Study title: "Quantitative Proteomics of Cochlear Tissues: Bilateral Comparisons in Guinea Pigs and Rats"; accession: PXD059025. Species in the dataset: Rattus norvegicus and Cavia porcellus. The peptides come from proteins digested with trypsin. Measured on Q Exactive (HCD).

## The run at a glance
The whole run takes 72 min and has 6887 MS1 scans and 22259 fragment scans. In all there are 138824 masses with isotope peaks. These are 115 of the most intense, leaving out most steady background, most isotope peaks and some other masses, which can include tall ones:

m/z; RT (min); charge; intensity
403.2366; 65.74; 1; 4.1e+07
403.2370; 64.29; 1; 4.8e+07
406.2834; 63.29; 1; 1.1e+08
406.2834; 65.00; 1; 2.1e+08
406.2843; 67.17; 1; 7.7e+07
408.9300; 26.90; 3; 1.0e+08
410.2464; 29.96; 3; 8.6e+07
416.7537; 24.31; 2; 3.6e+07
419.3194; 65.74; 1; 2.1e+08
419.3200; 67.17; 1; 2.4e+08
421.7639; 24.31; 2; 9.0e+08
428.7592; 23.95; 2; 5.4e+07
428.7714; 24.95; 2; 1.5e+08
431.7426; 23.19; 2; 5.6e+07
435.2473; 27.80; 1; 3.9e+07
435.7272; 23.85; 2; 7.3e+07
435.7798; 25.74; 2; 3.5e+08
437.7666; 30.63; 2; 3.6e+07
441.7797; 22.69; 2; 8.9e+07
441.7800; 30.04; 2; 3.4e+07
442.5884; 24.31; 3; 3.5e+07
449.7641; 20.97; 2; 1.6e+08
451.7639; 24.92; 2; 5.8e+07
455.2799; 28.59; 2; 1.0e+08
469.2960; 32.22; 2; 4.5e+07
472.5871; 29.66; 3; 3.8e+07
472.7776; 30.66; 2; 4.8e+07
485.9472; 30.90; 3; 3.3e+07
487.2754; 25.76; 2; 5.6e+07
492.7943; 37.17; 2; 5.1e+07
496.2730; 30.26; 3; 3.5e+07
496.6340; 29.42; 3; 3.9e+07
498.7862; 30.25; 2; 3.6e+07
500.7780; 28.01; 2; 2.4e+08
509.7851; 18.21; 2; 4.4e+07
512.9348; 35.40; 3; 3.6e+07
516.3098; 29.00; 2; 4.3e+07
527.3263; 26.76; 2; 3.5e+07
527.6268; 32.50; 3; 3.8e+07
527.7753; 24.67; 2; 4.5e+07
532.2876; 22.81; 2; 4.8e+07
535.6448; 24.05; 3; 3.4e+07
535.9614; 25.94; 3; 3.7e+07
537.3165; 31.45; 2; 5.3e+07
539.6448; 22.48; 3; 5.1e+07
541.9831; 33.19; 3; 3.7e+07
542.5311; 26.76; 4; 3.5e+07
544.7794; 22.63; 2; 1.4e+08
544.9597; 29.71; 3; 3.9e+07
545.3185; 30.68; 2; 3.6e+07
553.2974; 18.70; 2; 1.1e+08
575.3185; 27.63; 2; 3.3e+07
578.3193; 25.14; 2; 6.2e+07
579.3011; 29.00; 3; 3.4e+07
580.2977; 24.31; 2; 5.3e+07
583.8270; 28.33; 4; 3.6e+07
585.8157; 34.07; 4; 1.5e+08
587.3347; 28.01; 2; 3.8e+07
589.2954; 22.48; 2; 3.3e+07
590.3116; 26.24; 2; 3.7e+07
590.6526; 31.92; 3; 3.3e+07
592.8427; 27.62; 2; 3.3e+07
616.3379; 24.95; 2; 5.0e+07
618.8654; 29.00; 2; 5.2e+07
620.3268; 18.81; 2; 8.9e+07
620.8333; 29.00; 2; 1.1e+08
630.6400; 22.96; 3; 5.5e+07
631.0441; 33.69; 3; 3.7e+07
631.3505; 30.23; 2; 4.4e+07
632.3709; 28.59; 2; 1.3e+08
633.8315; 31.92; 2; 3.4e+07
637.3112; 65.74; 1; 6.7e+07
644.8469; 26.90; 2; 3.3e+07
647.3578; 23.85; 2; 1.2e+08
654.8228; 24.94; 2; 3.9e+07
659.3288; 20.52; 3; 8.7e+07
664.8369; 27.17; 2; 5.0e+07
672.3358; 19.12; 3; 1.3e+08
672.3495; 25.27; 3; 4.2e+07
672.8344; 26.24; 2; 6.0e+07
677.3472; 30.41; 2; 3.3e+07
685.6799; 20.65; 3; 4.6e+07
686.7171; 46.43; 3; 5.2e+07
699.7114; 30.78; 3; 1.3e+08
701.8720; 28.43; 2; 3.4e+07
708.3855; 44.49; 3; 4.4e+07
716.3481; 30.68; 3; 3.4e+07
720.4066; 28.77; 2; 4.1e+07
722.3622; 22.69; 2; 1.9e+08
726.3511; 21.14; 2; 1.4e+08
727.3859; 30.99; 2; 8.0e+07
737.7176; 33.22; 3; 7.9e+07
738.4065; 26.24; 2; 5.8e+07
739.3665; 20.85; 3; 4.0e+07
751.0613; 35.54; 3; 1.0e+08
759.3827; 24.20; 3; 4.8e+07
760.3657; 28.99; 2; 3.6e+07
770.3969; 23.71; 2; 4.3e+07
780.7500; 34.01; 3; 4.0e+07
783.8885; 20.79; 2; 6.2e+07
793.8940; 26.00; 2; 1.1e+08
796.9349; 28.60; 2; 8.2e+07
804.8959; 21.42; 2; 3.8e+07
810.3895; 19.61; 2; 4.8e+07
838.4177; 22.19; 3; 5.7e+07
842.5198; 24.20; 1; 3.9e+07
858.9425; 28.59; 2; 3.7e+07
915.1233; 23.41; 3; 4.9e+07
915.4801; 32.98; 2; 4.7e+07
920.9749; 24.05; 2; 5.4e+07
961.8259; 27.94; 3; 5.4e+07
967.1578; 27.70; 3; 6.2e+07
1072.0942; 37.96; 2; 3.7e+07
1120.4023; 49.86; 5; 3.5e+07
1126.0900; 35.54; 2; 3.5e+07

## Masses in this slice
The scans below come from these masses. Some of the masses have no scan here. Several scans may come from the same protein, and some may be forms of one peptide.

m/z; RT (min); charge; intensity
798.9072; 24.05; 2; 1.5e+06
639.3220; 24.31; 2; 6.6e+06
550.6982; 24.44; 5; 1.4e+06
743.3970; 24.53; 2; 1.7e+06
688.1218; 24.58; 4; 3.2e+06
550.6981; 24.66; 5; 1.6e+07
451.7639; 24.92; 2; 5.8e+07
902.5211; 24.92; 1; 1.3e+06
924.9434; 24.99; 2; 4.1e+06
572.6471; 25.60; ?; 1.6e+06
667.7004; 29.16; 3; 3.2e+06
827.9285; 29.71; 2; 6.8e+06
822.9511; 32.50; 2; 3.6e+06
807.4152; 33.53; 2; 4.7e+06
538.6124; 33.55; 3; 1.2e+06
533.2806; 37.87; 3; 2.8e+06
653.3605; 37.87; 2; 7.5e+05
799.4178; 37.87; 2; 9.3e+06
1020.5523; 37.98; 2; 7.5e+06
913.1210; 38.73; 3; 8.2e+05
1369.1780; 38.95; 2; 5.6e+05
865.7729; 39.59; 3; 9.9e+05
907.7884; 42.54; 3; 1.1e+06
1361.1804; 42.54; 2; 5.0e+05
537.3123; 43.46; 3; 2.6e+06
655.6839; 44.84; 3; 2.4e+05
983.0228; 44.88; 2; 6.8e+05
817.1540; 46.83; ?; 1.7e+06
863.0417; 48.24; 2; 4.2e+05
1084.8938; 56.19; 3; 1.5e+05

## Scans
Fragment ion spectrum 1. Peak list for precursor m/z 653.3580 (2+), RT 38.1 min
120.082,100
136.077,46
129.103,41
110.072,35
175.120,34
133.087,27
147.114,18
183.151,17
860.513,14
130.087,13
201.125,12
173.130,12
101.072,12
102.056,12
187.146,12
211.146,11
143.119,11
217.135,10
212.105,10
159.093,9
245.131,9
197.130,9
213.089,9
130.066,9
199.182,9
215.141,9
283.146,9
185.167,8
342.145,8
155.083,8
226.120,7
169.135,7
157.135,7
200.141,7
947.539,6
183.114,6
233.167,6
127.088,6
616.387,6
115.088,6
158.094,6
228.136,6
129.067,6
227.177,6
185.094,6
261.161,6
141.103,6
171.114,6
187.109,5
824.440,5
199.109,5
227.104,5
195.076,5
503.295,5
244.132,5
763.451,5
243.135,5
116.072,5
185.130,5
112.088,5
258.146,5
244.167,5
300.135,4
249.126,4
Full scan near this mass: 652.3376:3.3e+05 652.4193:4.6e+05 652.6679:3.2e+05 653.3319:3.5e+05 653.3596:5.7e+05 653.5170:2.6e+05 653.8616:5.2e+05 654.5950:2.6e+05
Likeliest peptide: NPFSPFLSIQR [very strong, 99%]
Protein: Blood group Rh(D) polypeptide (Rhd, O88298)
Ion assignments: 175.120 y1 | 503.295 y4 | 616.387 y5 | 763.451 y6 | 860.513 y7 | 947.539 y8 | 212.105 b2 | 158.094 y1-NH3 | 195.076 b2-NH3 | 342.145 b3-NH3 | 101.072 Q immonium | 112.088 R-NH3 immonium | 120.082 F immonium

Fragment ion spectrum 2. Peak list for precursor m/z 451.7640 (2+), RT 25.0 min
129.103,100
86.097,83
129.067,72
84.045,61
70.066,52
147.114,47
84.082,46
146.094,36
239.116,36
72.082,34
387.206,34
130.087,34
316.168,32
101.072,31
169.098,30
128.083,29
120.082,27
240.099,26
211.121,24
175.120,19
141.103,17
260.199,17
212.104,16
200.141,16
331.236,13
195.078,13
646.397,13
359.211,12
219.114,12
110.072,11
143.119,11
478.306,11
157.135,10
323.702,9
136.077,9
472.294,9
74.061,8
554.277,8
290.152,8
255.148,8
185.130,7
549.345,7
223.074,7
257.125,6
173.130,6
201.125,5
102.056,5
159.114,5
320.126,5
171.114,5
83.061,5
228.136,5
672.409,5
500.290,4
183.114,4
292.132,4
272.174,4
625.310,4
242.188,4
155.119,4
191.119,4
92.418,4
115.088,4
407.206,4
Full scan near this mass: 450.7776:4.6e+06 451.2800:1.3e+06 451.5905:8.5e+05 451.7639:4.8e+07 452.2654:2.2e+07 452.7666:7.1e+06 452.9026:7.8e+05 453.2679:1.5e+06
Likeliest peptide: QQPAFALK [very strong, 99%]
Protein: Alpha-1-inhibitor 3 (A1i3, P14046) (or a close relative)
Ion assignments: 147.114 y1 | 260.199 y2 | 331.236 y3 | 478.306 y4 | 549.345 y5 | 646.397 y6 | 323.702 y6^2 | 257.125 b2 | 129.103 y1-H2O | 130.087 y1-NH3 | 242.188 y2-H2O | 239.116 b2-H2O | 240.099 b2-NH3 | 407.206 b4-H2O | 554.277 b5-H2O | 625.310 b6-H2O | 101.072 a1 | 290.152 internal AFA | 316.168 internal PAF | 387.206 internal PAFA | 500.290 internal PAFAL | 70.066 P immonium | 84.045 Q-NH3 immonium | 84.082 K-NH3 immonium | 86.097 L/I immonium | 120.082 F immonium

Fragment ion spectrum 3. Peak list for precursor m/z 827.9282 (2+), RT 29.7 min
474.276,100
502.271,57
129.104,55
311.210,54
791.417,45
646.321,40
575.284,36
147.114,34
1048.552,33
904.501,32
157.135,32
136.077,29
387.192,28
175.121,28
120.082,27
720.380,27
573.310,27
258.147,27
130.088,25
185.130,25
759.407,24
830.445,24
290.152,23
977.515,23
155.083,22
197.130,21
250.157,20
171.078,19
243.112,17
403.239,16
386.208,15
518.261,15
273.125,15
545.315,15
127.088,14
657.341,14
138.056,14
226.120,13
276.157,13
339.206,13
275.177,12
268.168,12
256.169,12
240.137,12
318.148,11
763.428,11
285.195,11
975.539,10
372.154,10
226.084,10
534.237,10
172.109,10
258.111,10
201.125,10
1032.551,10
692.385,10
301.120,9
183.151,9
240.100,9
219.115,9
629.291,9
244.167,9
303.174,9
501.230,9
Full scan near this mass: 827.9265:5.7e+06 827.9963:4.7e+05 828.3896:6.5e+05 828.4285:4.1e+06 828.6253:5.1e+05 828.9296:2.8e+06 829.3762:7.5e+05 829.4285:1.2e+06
Likeliest peptide: ALM(cam)AYAFALAGNQEK [weak, 50%]; (cam)-ALMAYAFALAGNQEK [very weak, 10%]
Protein: Alpha-1-inhibitor 3 (A1i3, P14046), if the peptide is right
Ion assignments, assuming the first: 147.114 y1 | 276.157 y2 | 518.261 y4 | 575.284 y5 | 646.321 y6 | 759.407 y7 | 830.445 y8 | 977.515 y9 | 1048.552 y10 | 185.130 b2 | 129.104 y1-H2O | 130.088 y1-NH3 | 258.147 y2-H2O | 386.208 y3-H2O | 387.192 y3-NH3 | 501.230 y4-NH3 | 629.291 y6-NH3 | 157.135 a2 | 243.112 internal AGN | 256.169 internal ALA | 290.152 internal AFA | 372.154 internal NQE | 403.239 internal AFAL | 120.082 F immonium | 136.077 Y immonium

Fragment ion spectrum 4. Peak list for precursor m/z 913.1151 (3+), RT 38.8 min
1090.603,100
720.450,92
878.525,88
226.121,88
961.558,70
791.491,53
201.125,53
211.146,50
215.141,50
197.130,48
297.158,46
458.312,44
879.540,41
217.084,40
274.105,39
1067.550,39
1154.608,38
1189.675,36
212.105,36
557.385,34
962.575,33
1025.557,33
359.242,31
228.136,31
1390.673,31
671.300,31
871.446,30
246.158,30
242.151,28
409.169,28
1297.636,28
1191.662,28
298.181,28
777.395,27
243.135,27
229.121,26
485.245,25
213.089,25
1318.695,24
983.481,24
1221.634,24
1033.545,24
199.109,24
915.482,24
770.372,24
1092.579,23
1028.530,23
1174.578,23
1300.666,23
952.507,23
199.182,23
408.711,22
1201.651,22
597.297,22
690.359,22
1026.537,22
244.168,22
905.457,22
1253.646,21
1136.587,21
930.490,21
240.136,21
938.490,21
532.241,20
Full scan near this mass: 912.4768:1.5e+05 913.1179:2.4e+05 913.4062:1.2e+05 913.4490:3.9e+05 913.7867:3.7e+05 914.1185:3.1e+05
Likeliest peptide: SEGYLYTPQASSAEVEM(ox)SAYVVLAR [very strong, 99%]
Protein: Alpha-1-inhibitor 3 (A1i3, P14046) (or a close relative)
Ion assignments: 246.158 y2 | 359.242 y3 | 458.312 y4 | 557.385 y5 | 720.450 y6 | 791.491 y7 | 878.525 y8 | 1025.557 y9 | 1154.608 y10 | 1253.646 y11 | 217.084 b2 | 274.105 b3 | 961.558 y9-CH4SO | 1090.603 y10-CH4SO | 1136.587 y10-H2O | 1189.675 y11-CH4SO | 905.457 y17-NH3^2 | 532.241 b5-H2O | 297.158 internal PQA

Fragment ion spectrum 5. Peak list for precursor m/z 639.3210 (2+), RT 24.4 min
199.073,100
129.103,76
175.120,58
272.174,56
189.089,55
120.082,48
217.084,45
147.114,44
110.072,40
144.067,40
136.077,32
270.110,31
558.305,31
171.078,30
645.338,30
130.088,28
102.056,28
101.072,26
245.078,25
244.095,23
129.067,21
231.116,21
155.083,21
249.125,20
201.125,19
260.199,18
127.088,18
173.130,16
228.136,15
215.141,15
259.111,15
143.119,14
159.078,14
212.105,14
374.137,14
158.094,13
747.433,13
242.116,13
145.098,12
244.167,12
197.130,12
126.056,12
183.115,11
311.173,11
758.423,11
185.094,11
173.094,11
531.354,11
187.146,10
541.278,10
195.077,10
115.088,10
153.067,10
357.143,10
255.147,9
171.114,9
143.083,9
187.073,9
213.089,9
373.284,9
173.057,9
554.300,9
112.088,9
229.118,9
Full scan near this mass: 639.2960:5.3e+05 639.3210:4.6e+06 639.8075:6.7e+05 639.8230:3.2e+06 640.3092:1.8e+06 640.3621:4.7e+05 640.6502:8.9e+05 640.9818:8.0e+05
Likeliest peptide: DTAGDASESALLK [very strong, 99%]
Protein: Sodium/potassium-transporting ATPase subunit alpha-2 (Atp1a2, P06686)
Ion assignments: 147.114 y1 | 260.199 y2 | 373.284 y3 | 531.354 y5 | 747.433 y7 | 217.084 b2 | 129.103 y1-H2O | 130.088 y1-NH3 | 199.073 b2-H2O | 270.110 b3-H2O | 189.089 a2 | 244.095 internal AGD | 102.056 E immonium

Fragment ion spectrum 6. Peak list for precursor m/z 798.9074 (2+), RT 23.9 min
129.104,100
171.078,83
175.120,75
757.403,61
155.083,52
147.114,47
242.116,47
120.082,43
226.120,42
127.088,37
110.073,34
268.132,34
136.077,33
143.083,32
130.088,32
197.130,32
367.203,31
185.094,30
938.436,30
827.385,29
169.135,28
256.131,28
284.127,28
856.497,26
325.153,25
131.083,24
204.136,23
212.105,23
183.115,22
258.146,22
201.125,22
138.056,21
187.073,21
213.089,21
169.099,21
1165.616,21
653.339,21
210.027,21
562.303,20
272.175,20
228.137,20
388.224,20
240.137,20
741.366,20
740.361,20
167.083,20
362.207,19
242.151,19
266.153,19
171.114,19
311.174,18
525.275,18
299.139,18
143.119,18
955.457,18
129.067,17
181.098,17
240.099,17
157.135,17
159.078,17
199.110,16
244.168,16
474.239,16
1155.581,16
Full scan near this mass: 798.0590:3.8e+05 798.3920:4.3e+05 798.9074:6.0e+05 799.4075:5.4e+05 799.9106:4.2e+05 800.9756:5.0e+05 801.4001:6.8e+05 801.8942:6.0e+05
Likeliest peptide: (cam)-TPSVTVQSSGSFSQK [strong, 85%]
Protein: Alpha-1-inhibitor 3 (A1i3, P14046) (or a close relative)
Ion assignments: 147.114 y1 | 362.207 y3 | 740.361 y7 | 955.457 y9 | 1155.581 y11 | 159.078 b1 | 256.131 b2 | 129.104 y1-H2O | 130.088 y1-NH3 | 258.146 y2-NH3 | 938.436 y9-NH3 | 325.153 b3-H2O | 525.275 b5-H2O | 131.083 a1 | 228.137 a2 | 120.082 F immonium

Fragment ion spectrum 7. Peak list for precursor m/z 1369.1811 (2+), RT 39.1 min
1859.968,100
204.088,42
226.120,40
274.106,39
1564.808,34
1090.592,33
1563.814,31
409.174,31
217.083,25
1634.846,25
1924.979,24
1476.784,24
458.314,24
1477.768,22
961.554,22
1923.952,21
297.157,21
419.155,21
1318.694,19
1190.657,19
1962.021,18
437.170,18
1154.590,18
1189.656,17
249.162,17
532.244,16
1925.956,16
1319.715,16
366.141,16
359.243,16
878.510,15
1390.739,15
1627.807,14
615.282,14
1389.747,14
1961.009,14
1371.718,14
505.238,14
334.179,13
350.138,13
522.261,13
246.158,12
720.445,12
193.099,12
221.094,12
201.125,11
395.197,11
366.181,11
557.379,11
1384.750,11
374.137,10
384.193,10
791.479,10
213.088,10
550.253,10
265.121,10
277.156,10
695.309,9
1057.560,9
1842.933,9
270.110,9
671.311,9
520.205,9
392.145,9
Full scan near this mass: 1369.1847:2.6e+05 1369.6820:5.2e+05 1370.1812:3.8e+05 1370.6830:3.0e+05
The same neutral mass as scan 4, at another charge and at about the same time. Shared peaks include scan 4's y2, y3, y4, y5, y6, y7, y8 and y10.
Likeliest peptide: SEGYLYTPQASSAEVEM(ox)SAYVVLAR [very strong, 99%]
Protein: Alpha-1-inhibitor 3 (A1i3, P14046) (or a close relative)
Ion assignments: 246.158 y2 | 359.243 y3 | 458.314 y4 | 557.379 y5 | 720.445 y6 | 791.479 y7 | 878.510 y8 | 1154.590 y10 | 1627.807 y15 | 1923.952 y18 | 217.083 b2 | 274.106 b3 | 437.170 b4 | 550.253 b5 | 961.554 y9-CH4SO | 1090.592 y10-CH4SO | 1189.656 y11-CH4SO | 1389.747 y13-CH4SO | 1476.784 y14-CH4SO | 1563.814 y15-CH4SO | 1634.846 y16-CH4SO | 1859.968 y18-CH4SO | 1961.009 y19-CH4SO | 419.155 b4-H2O | 532.244 b5-H2O | 695.309 b6-H2O | 409.174 a4 | 522.261 a5 | 297.157 internal PQA | 334.179 internal GYL | 350.138 internal EGY | 384.193 internal PQAS | 1190.657 y11-CH4SO+i | 1390.739 y13-CH4SO+i | 1564.808 y15-CH4SO+i | 1962.021 y19-CH4SO+i

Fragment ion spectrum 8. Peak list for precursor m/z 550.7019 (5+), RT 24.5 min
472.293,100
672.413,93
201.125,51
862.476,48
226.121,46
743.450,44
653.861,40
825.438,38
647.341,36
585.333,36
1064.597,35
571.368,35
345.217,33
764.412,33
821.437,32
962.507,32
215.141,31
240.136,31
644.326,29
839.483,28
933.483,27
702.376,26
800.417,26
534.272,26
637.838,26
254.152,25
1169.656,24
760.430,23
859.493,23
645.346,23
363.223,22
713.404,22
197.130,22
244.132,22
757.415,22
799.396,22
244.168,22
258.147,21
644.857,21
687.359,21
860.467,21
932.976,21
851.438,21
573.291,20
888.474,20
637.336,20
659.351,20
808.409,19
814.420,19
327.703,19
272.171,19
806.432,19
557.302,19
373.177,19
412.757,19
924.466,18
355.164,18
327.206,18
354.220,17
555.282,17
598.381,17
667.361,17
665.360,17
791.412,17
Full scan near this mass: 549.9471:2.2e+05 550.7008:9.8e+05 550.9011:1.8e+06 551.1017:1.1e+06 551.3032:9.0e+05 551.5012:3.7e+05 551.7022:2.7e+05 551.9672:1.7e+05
Likeliest peptide: SLDKEAIKEDNSIHWERPQKPTK [strong, 90%]
Protein: Alpha-1-inhibitor 3 (A1i3, P14046)
Ion assignments: 345.217 y3 | 1169.656 y9 | 585.333 y9^2 | 653.861 y10^2 | 932.976 y15^2 | 201.125 b2 | 573.291 b5 | 644.326 b6 | 757.415 b7 | 327.206 y3-H2O | 644.857 y10-H2O^2 | 645.346 y10-NH3^2 | 924.466 y15-NH3^2 | 555.282 b5-H2O | 354.220 internal PQK | 355.164 internal DKE-H2O | 373.177 internal DKE | 933.483 y15^2+i

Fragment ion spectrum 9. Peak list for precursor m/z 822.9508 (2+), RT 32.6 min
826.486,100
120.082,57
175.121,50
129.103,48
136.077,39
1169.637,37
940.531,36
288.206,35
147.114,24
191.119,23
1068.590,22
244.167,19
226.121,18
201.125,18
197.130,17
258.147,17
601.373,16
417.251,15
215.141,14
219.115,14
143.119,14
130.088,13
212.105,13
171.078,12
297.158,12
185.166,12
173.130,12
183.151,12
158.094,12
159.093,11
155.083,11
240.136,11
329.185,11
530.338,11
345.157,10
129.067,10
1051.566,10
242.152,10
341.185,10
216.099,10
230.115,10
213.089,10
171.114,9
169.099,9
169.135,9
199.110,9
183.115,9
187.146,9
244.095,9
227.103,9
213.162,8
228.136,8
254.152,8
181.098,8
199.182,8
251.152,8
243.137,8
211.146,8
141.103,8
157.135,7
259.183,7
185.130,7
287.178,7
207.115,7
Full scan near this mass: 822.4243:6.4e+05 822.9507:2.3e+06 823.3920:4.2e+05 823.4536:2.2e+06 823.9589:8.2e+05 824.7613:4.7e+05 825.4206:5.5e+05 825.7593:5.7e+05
Likeliest peptide: AFSGLTQNPQAIELR [very strong, 99%]
Protein: Thrombospondin-4 (Thbs4, P49744)
Ion assignments: 175.121 y1 | 288.206 y2 | 417.251 y3 | 530.338 y4 | 601.373 y5 | 826.486 y7 | 940.531 y8 | 1068.590 y9 | 1169.637 y10 | 219.115 b2 | 158.094 y1-NH3 | 1051.566 y9-NH3 | 345.157 b4-H2O | 191.119 a2 | 143.119 internal GL-CO | 157.135 internal AI-CO | 171.114 internal GL | 185.130 internal AI | 187.146 internal LT-CO | 197.130 internal LT-H2O | 212.105 internal NP | 215.141 internal LT | 226.121 internal PQ | 230.115 internal TQ | 240.136 internal SGL-H2O | 243.137 internal IE | 258.147 internal SGL | 297.158 internal PQA | 120.082 F immonium

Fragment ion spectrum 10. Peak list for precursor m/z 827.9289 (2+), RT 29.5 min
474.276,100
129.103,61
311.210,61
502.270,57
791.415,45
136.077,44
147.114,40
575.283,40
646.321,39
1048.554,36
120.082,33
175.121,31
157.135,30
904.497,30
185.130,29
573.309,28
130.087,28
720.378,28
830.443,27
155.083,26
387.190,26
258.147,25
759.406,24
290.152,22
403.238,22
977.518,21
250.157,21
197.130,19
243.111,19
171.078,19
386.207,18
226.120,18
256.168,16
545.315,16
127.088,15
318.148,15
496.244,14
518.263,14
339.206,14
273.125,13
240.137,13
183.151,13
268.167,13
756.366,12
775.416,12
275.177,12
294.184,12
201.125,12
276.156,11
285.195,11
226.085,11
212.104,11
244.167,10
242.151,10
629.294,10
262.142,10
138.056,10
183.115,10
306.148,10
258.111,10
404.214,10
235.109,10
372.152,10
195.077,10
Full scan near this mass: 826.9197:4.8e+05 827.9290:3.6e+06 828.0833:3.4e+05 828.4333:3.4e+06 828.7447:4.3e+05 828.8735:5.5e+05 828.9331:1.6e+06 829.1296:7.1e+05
Likeliest peptide: (cam)-ALMAYAFALAGNQEK [weak, 45%]; ALM(cam)AYAFALAGNQEK [very weak, 20%]
Protein: Alpha-1-inhibitor 3 (A1i3, P14046), if the peptide is right
Ion assignments, assuming the first: 147.114 y1 | 276.156 y2 | 404.214 y3 | 518.263 y4 | 575.283 y5 | 646.321 y6 | 759.406 y7 | 830.443 y8 | 977.518 y9 | 1048.554 y10 | 242.151 b2 | 129.103 y1-H2O | 130.087 y1-NH3 | 258.147 y2-H2O | 386.207 y3-H2O | 387.190 y3-NH3 | 629.294 y6-NH3 | 243.111 internal AGN | 256.168 internal ALA | 290.152 internal AFA | 306.148 internal AYA | 372.152 internal NQE | 403.238 internal AFAL | 120.082 F immonium | 136.077 Y immonium

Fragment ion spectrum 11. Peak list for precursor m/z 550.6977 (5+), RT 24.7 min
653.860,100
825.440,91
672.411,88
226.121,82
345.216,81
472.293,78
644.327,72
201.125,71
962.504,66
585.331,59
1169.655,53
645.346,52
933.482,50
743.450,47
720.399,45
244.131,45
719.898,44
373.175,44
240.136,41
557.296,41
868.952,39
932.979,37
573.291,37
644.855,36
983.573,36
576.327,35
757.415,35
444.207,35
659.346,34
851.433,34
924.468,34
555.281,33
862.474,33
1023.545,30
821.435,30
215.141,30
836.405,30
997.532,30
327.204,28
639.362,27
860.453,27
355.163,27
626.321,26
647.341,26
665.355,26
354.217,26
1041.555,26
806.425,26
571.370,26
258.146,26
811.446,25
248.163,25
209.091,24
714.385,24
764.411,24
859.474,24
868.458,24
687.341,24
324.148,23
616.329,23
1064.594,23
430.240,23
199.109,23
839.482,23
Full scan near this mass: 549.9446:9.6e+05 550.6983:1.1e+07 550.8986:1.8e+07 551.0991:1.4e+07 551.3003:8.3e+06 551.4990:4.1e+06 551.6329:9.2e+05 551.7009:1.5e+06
Same precursor as scan 8 and at about the same time. Shared peaks include that scan's b5, b6, b7, y3, y9, y9^2, y10^2 and y15^2.
Likeliest peptide: SLDKEAIKEDNSIHWERPQKPTK [very strong, 99%]
Protein: Alpha-1-inhibitor 3 (A1i3, P14046)
Ion assignments: 248.163 y2 | 345.216 y3 | 983.573 y8 | 1169.655 y9 | 585.331 y9^2 | 653.860 y10^2 | 868.458 y14^2 | 932.979 y15^2 | 201.125 b2 | 573.291 b5 | 644.327 b6 | 757.415 b7 | 327.204 y3-H2O | 576.327 y9-H2O^2 | 644.855 y10-H2O^2 | 645.346 y10-NH3^2 | 924.468 y15-NH3^2 | 555.281 b5-H2O | 626.321 b6-H2O | 997.532 b9-NH3 | 354.217 internal PQK | 355.163 internal DKE-H2O | 373.175 internal DKE | 868.952 y14^2+i | 933.482 y15^2+i

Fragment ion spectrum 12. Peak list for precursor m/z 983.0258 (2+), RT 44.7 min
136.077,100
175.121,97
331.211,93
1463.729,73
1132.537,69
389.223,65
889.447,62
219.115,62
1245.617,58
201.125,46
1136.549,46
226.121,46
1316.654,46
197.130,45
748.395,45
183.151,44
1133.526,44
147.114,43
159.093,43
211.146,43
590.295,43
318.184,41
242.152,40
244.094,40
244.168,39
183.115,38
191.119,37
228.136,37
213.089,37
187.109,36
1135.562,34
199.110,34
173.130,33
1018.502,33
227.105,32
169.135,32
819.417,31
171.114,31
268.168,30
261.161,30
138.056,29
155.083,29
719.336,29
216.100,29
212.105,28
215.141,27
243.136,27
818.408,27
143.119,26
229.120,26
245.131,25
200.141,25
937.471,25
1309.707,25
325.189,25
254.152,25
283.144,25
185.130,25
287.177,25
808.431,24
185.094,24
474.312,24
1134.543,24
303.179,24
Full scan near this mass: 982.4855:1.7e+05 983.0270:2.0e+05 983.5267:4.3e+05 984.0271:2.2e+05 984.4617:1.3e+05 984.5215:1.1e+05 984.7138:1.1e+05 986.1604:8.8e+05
Likeliest peptide: FALGIFAINEAVESGDVGR [very strong, 99%]
Protein: IQ motif containing GTPase activating protein 1 (Iqgap1, A0A8I6AJK7)
Ion assignments: 175.121 y1 | 331.211 y3 | 590.295 y6 | 719.336 y7 | 818.408 y8 | 889.447 y9 | 1132.537 y11 | 1245.617 y12 | 1316.654 y13 | 1463.729 y14 | 219.115 b2 | 389.223 b4 | 191.119 a2 | 242.152 internal ALG | 318.184 internal GIF

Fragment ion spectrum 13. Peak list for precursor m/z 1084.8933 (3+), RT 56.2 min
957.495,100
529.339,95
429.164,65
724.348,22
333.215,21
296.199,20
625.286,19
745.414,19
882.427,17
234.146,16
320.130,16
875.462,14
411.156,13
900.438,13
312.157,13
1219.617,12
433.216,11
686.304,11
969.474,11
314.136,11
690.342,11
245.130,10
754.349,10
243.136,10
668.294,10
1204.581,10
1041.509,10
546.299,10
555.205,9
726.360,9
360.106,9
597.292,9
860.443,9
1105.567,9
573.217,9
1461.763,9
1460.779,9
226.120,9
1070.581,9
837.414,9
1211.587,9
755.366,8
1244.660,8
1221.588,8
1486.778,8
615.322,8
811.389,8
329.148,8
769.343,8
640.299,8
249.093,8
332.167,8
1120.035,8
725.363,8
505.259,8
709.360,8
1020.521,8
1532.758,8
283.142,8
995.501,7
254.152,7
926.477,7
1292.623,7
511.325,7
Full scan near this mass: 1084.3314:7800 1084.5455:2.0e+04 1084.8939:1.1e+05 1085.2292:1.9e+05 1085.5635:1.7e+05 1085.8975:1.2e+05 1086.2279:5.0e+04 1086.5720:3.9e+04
Likeliest peptide: GGVDDEITLSAYITM(ox)ALLESSLPDTDPVVSK [strong, 90%]
Protein: Alpha-1-inhibitor 3 (A1i3, P14046) (or a close relative)
Ion assignments: 234.146 y2 | 333.215 y3 | 529.339 y5 | 745.414 y7 | 860.443 y8 | 957.495 y9 | 1070.581 y10 | 1486.778 y14 | 329.148 b4 | 573.217 b6 | 686.304 b7 | 900.438 b9 | 511.325 y5-H2O | 555.205 b6-H2O | 668.294 b7-H2O | 769.343 b8-H2O | 882.427 b9-H2O | 243.136 internal EI | 249.093 internal TM(ox) | 296.199 internal PVV | 312.157 internal DPV | 314.136 internal PDT | 320.130 internal TM(ox)A | 332.167 internal M(ox)AL | 360.106 internal DDE | 429.164 internal PDTD | 433.216 internal ITM(ox)A | 625.286 internal PDTDPV

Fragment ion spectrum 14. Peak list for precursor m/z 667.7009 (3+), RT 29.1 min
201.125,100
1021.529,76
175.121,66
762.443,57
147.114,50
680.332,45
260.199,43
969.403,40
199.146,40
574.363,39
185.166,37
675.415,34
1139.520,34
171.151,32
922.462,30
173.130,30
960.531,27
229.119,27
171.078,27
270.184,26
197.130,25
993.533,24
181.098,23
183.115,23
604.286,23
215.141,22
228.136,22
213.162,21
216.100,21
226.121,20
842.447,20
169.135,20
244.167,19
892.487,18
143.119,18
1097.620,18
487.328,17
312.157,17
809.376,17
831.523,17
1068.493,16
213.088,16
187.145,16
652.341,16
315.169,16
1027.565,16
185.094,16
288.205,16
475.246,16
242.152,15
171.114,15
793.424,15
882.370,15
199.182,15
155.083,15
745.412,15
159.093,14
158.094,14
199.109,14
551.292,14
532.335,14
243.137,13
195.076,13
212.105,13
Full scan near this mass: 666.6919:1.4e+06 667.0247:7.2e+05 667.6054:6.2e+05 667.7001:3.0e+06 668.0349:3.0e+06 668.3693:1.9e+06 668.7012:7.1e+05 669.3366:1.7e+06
Likeliest peptide: (cam)-VLEPMPTTAEISTSGAVLK [very weak, 15%]; VLEPM(cam)PTTAEISTSGAVLK [very weak, 10%]; VLEPMPTTAE(cam)ISTSGAVLK [very weak, 5%]
Protein: Contactin-1 (Cntn1, Q63198), if the peptide is right
Ion assignments, assuming the first: 147.114 y1 | 260.199 y2 | 487.328 y5 | 244.167 y5^2 | 574.363 y6 | 675.415 y7 | 762.443 y8 | 270.184 b2 | 745.412 y8-NH3 | 793.424 y16-NH3^2

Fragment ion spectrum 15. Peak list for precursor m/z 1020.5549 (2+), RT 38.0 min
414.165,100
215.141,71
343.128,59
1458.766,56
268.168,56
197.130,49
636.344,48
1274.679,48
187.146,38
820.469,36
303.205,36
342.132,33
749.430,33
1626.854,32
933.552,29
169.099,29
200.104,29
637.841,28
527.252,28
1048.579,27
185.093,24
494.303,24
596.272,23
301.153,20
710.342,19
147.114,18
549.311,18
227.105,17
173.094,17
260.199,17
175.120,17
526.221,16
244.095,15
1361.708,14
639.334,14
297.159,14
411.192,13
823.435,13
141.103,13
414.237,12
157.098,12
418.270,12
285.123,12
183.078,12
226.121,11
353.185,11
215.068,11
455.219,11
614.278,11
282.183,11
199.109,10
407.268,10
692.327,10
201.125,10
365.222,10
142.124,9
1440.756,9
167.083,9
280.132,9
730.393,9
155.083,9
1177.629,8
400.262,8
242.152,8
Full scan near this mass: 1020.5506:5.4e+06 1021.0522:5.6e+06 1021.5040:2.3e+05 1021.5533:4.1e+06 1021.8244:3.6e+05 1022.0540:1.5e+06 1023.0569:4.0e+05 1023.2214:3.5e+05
Likeliest peptide: LTAQPAPSPEDLALSMGTIK [very strong, 99%]
Protein: Alpha-1-inhibitor 3 (A1i3, P14046) (or a close relative)
Ion assignments: 147.114 y1 | 260.199 y2 | 418.270 y4 | 549.311 y5 | 636.344 y6 | 749.430 y7 | 820.469 y8 | 933.552 y9 | 1048.579 y10 | 1177.629 y11 | 1274.679 y12 | 637.841 y12^2 | 1361.708 y13 | 1458.766 y14 | 1626.854 y16 | 215.141 b2 | 414.237 b4 | 400.262 y4-H2O | 1440.756 y14-H2O | 197.130 b2-H2O | 268.168 b3-H2O | 187.146 a2 | 141.103 internal PA-CO | 155.083 internal TA-H2O | 157.098 internal PS-CO | 167.083 internal PS-H2O | 169.099 internal PA | 173.094 internal TA | 185.093 internal PS | 199.109 internal PE-CO | 200.104 internal AQ | 201.125 internal LS | 226.121 internal QP | 227.105 internal PE | 297.159 internal AQP | 301.153 internal TAQ | 342.132 internal PED | 353.185 internal PAPS | 411.192 internal PSPE | 455.219 internal PEDL | 526.221 internal PSPED

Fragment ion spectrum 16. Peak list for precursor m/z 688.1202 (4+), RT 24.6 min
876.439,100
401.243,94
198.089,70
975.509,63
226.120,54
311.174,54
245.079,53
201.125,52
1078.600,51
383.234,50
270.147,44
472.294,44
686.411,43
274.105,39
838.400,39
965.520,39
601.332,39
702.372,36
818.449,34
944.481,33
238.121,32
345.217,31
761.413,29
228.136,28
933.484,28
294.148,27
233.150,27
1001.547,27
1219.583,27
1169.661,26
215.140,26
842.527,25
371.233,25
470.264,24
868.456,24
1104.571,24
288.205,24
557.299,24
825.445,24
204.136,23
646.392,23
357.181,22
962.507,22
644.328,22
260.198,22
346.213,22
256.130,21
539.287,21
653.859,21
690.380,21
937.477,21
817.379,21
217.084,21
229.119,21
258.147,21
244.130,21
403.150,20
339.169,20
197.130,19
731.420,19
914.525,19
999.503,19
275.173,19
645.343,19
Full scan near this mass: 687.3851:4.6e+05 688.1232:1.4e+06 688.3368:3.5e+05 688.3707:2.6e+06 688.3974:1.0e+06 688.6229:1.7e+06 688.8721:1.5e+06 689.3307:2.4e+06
The same neutral mass as scan 11, at another charge and at about the same time. The peaks in common include that scan's b2, b6, y3, y9, y10^2 and y14^2.
Likeliest peptide: SLDKEAIKEDNSIHWERPQKPTK [strong, 90%]
Protein: Alpha-1-inhibitor 3 (A1i3, P14046)
Ion assignments: 345.217 y3 | 1169.661 y9 | 653.859 y10^2 | 868.456 y14^2 | 201.125 b2 | 644.328 b6 | 645.343 y10-NH3^2

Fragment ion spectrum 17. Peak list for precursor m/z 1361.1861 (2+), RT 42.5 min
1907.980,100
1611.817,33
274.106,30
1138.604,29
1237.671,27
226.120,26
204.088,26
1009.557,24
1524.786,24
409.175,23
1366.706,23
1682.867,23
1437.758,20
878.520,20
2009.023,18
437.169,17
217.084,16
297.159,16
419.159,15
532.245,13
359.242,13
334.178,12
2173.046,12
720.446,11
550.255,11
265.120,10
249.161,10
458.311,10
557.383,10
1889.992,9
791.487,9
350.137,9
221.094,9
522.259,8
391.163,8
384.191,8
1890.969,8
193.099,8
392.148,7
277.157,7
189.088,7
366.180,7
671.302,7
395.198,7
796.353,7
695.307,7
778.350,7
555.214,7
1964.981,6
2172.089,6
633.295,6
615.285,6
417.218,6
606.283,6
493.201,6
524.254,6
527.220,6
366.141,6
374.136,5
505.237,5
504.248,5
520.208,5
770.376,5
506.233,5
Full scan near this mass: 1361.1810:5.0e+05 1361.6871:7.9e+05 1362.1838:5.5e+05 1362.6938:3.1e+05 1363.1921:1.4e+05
Against scan 4, the neutral mass is about 15.97 Da lighter. Recurring here: scan 4's b2, b3, y3, y4, y5, y6, y7 and y8. Shifted by that mass: that scan's y11 to 1237.671.
Likeliest peptide: SEGYLYTPQASSAEVEMSAYVVLAR [very strong, 99%]
Protein: Alpha-1-inhibitor 3 (A1i3, P14046) (or a close relative)
Ion assignments: 359.242 y3 | 458.311 y4 | 557.383 y5 | 720.446 y6 | 791.487 y7 | 878.520 y8 | 1009.557 y9 | 1138.604 y10 | 1237.671 y11 | 1366.706 y12 | 1437.758 y13 | 1524.786 y14 | 1611.817 y15 | 1682.867 y16 | 1907.980 y18 | 2009.023 y19 | 2172.089 y20 | 217.084 b2 | 274.106 b3 | 437.169 b4 | 550.255 b5 | 1890.969 y18-NH3 | 419.159 b4-H2O | 532.245 b5-H2O | 695.307 b6-H2O | 796.353 b7-H2O | 189.088 a2 | 409.175 a4 | 522.259 a5 | 193.099 internal GY-CO | 221.094 internal GY | 226.120 internal PQ | 249.161 internal YL-CO | 265.120 internal YT | 277.157 internal YL | 297.159 internal PQA | 334.178 internal GYL | 350.137 internal EGY | 384.191 internal PQAS

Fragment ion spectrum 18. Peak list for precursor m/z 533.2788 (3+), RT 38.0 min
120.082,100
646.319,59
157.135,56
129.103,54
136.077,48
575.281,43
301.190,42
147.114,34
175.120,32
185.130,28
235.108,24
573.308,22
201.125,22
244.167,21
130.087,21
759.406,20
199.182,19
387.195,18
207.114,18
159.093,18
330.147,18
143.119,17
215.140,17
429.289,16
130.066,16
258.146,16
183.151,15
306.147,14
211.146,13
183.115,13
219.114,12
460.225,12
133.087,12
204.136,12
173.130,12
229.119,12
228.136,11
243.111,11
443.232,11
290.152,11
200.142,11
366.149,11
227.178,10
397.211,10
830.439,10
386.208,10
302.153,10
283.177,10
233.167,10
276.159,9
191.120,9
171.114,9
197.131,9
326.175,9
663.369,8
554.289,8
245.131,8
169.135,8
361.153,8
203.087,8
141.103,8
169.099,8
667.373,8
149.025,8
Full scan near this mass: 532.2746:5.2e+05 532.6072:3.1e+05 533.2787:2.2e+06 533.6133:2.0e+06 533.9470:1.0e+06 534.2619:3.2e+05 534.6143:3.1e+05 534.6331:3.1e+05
Likeliest peptide: ALMAYAFALAGNQEK [very strong, 99%]
Protein: Alpha-1-inhibitor 3 (A1i3, P14046)
Ion assignments: 147.114 y1 | 276.159 y2 | 575.281 y5 | 646.319 y6 | 759.406 y7 | 830.439 y8 | 185.130 b2 | 129.103 y1-H2O | 130.087 y1-NH3 | 258.146 y2-H2O | 130.066 y2-NH3^2 | 386.208 y3-H2O | 387.195 y3-NH3 | 157.135 a2 | 191.120 internal AF-CO | 203.087 internal MA | 207.114 internal AY-CO | 219.114 internal AF | 235.108 internal AY | 243.111 internal NQ | 290.152 internal AFA | 306.147 internal AYA | 366.149 internal MAY | 120.082 F immonium | 136.077 Y immonium

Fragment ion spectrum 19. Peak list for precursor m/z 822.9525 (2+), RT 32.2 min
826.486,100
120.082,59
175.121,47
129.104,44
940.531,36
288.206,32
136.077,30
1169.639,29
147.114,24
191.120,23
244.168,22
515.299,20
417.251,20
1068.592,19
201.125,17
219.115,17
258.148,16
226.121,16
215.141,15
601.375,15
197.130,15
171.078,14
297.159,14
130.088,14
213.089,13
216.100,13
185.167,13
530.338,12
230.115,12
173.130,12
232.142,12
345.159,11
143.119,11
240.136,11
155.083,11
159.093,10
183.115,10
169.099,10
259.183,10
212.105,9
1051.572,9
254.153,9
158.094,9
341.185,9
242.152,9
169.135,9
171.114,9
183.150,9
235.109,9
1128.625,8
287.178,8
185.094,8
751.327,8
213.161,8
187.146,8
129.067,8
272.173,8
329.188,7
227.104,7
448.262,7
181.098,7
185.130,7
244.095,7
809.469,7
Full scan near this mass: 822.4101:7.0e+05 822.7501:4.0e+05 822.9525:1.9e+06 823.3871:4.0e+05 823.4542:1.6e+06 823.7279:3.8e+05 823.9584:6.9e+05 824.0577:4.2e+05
Same precursor as scan 9 and at about the same time. Recurring here: that scan's y2, y3, y4, y5, y7, y8, y9 and y10.
Likeliest peptide: AFSGLTQNPQAIELR [very strong, 99%]
Protein: Thrombospondin-4 (Thbs4, P49744)
Ion assignments: 175.121 y1 | 288.206 y2 | 417.251 y3 | 530.338 y4 | 601.375 y5 | 826.486 y7 | 940.531 y8 | 1068.592 y9 | 1169.639 y10 | 219.115 b2 | 158.094 y1-NH3 | 1051.572 y9-NH3 | 345.159 b4-H2O | 191.120 a2 | 143.119 internal GL-CO | 171.114 internal GL | 185.130 internal AI | 187.146 internal LT-CO | 197.130 internal LT-H2O | 212.105 internal NP | 215.141 internal LT | 226.121 internal PQ | 230.115 internal TQ | 235.109 internal FS | 240.136 internal SGL-H2O | 258.148 internal SGL | 297.159 internal PQA | 120.082 F immonium

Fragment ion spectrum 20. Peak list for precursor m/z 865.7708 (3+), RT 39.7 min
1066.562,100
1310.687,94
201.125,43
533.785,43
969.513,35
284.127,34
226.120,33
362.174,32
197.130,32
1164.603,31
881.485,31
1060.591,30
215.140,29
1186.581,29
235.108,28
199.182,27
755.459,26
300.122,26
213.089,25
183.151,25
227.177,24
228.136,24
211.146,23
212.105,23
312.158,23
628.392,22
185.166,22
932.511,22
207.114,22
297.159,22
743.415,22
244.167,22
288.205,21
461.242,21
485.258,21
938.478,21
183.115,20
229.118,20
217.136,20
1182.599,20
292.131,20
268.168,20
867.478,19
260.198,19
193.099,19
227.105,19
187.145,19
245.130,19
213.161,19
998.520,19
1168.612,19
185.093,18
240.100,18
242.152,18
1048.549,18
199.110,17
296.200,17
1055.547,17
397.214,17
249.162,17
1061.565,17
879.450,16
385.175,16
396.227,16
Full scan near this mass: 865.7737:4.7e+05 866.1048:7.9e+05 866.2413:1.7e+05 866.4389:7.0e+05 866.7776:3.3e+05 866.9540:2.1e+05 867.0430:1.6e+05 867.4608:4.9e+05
Likeliest peptide: STEATLSFGYLDPFPPEDRPEVK [weak, 60%]
Protein: Contactin-1 (Cntn1, Q63198), if the peptide is right
Ion assignments: 743.415 y6 | 969.513 y8 | 485.258 y8^2 | 1066.562 y9 | 533.785 y9^2 | 1310.687 y11 | 1048.549 y9-H2O | 300.122 b3-H2O | 292.131 internal SFG

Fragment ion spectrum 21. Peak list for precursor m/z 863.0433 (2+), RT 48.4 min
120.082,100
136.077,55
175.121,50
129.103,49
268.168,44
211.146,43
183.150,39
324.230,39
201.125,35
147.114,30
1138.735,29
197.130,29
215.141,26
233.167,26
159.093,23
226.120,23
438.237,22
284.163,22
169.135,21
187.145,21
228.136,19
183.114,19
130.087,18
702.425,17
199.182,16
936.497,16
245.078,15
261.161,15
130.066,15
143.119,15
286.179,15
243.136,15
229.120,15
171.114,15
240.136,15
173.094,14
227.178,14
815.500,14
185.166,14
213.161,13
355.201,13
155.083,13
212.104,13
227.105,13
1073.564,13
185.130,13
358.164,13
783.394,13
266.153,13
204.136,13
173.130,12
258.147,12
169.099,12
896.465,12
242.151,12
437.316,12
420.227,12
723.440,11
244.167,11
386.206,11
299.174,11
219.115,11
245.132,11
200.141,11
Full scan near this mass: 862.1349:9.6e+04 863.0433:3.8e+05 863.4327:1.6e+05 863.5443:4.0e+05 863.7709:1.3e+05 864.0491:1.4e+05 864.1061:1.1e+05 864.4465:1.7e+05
Likeliest peptide: ATISTLPLLISAGAVLGK [strong, 90%]
Protein: Blood group Rh(D) polypeptide (Rhd, O88298)
Ion assignments: 147.114 y1 | 204.136 y2 | 702.425 y8 | 815.500 y9 | 1138.735 y12 | 173.094 b2 | 286.179 b3 | 129.103 y1-H2O | 130.087 y1-NH3 | 155.083 b2-H2O | 268.168 b3-H2O | 355.201 b4-H2O

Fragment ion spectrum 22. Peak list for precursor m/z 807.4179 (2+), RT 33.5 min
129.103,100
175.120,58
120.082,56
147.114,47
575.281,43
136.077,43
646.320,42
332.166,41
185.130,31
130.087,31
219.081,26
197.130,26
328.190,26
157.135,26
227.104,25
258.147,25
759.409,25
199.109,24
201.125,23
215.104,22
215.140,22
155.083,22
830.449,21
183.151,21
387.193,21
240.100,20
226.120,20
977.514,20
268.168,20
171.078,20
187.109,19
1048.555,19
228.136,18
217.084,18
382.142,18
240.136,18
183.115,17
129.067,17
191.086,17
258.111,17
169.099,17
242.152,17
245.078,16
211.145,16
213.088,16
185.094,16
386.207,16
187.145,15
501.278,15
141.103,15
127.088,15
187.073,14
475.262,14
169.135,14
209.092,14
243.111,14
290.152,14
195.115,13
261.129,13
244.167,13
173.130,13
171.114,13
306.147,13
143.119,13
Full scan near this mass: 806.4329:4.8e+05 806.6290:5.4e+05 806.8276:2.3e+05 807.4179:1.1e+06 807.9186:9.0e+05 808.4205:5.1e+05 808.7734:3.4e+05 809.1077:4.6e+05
Against scan 18, the neutral mass is about 16.01 Da heavier. The peaks in common include scan 18's b2, y1, y5, y6, y7 and y8.
Likeliest peptide: ALM(ox)AYAFALAGNQEK [very strong, 99%]
Protein: Alpha-1-inhibitor 3 (A1i3, P14046)
Ion assignments: 147.114 y1 | 575.281 y5 | 646.320 y6 | 759.409 y7 | 830.449 y8 | 977.514 y9 | 1048.555 y10 | 185.130 b2 | 332.166 b3 | 129.103 y1-H2O | 130.087 y1-NH3 | 258.147 y2-H2O | 386.207 y3-H2O | 387.193 y3-NH3 | 268.168 b3-CH4SO | 157.135 a2 | 242.152 internal LAG | 243.111 internal AGN | 290.152 internal AFA | 306.147 internal AYA | 120.082 F immonium | 136.077 Y immonium

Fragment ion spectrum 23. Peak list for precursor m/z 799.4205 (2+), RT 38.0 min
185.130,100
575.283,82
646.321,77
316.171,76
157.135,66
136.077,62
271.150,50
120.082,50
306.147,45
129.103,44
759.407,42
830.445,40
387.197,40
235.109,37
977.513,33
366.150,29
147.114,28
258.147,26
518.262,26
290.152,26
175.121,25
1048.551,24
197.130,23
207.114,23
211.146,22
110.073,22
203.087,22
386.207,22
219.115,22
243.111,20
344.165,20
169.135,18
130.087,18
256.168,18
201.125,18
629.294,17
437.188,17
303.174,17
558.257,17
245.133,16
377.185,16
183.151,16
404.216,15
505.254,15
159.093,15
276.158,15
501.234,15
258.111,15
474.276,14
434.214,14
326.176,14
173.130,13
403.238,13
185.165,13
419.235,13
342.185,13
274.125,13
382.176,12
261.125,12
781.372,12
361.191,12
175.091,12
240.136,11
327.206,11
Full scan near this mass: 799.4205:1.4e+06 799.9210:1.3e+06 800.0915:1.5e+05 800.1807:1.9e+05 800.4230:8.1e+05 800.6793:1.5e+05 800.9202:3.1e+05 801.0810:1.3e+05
Same neutral mass as scan 18, in a different charge state and at about the same time. The peaks in common include that scan's b2, y1, y2, y5, y6, y7 and y8.
Likeliest peptide: ALMAYAFALAGNQEK [very strong, 99%]
Protein: Alpha-1-inhibitor 3 (A1i3, P14046)
Ion assignments: 147.114 y1 | 276.158 y2 | 404.216 y3 | 518.262 y4 | 575.283 y5 | 646.321 y6 | 759.407 y7 | 830.445 y8 | 977.513 y9 | 1048.551 y10 | 185.130 b2 | 316.171 b3 | 129.103 y1-H2O | 130.087 y1-NH3 | 258.147 y2-H2O | 386.207 y3-H2O | 501.234 y4-NH3 | 558.257 y5-NH3 | 629.294 y6-NH3 | 157.135 a2 | 175.091 internal MA-CO | 203.087 internal MA | 207.114 internal AY-CO | 219.115 internal AF | 235.109 internal AY | 243.111 internal NQ | 245.133 internal LM | 256.168 internal ALA | 258.111 internal QE | 290.152 internal AFA | 306.147 internal AYA | 366.150 internal MAY | 403.238 internal AFAL | 437.188 internal MAYA | 120.082 F immonium | 136.077 Y immonium

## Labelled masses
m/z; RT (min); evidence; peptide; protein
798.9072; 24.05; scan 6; (cam)-TPSVTVQSSGSFSQK; A1i3 (or a close relative)
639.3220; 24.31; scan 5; DTAGDASESALLK; Atp1a2
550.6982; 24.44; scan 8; SLDKEAIKEDNSIHWERPQKPTK; A1i3
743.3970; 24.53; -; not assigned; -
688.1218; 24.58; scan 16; SLDKEAIKEDNSIHWERPQKPTK; A1i3
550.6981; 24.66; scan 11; SLDKEAIKEDNSIHWERPQKPTK; A1i3
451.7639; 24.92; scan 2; QQPAFALK; A1i3 (or a close relative)
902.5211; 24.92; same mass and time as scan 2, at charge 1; QQPAFALK; A1i3 (or a close relative)
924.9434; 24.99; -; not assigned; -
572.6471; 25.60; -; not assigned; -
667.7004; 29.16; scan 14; (cam)-VLEPMPTTAEISTSGAVLK (only a guess); Cntn1, if the peptide is right
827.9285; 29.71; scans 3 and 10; ALM(cam)AYAFALAGNQEK (uncertain); A1i3, if the peptide is right
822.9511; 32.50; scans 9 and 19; AFSGLTQNPQAIELR; Thbs4
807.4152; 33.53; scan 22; ALM(ox)AYAFALAGNQEK; A1i3
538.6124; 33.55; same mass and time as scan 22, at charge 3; ALM(ox)AYAFALAGNQEK; A1i3
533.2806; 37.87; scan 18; ALMAYAFALAGNQEK; A1i3
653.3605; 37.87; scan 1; NPFSPFLSIQR; Rhd
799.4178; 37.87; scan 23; ALMAYAFALAGNQEK; A1i3
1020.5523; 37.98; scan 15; LTAQPAPSPEDLALSMGTIK; A1i3 (or a close relative)
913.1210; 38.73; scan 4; SEGYLYTPQASSAEVEM(ox)SAYVVLAR; A1i3 (or a close relative)
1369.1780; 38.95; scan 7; SEGYLYTPQASSAEVEM(ox)SAYVVLAR; A1i3 (or a close relative)
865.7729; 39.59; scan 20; STEATLSFGYLDPFPPEDRPEVK (uncertain); Cntn1, if the peptide is right
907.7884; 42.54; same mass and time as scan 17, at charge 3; SEGYLYTPQASSAEVEMSAYVVLAR; A1i3 (or a close relative)
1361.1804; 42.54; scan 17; SEGYLYTPQASSAEVEMSAYVVLAR; A1i3 (or a close relative)
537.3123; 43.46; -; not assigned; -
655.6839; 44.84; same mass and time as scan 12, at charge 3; FALGIFAINEAVESGDVGR; Iqgap1
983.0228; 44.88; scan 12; FALGIFAINEAVESGDVGR; Iqgap1
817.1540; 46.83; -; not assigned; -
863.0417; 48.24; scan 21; ATISTLPLLISAGAVLGK; Rhd
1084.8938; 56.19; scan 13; GGVDDEITLSAYITM(ox)ALLESSLPDTDPVVSK; A1i3 (or a close relative)

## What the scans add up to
- Scans 1 and 21: 2 peptides of Blood group Rh(D) polypeptide (Rhd, O88298). These scans cover residues 108-136 of its 422 residues.
- Scans 2, 4, 6, 7, 8, 11, 13, 15, 16, 17, 18, 22 and 23: 7 peptides of Alpha-1-inhibitor 3 (A1i3, P14046). These scans cover residues 1096-1126, 1151-1165, 1172-1239, 1278-1292 and 1340-1347 of its 1477 residues. 5 of the peptides could also come from a close relative. Scans 3 and 10 may belong here too.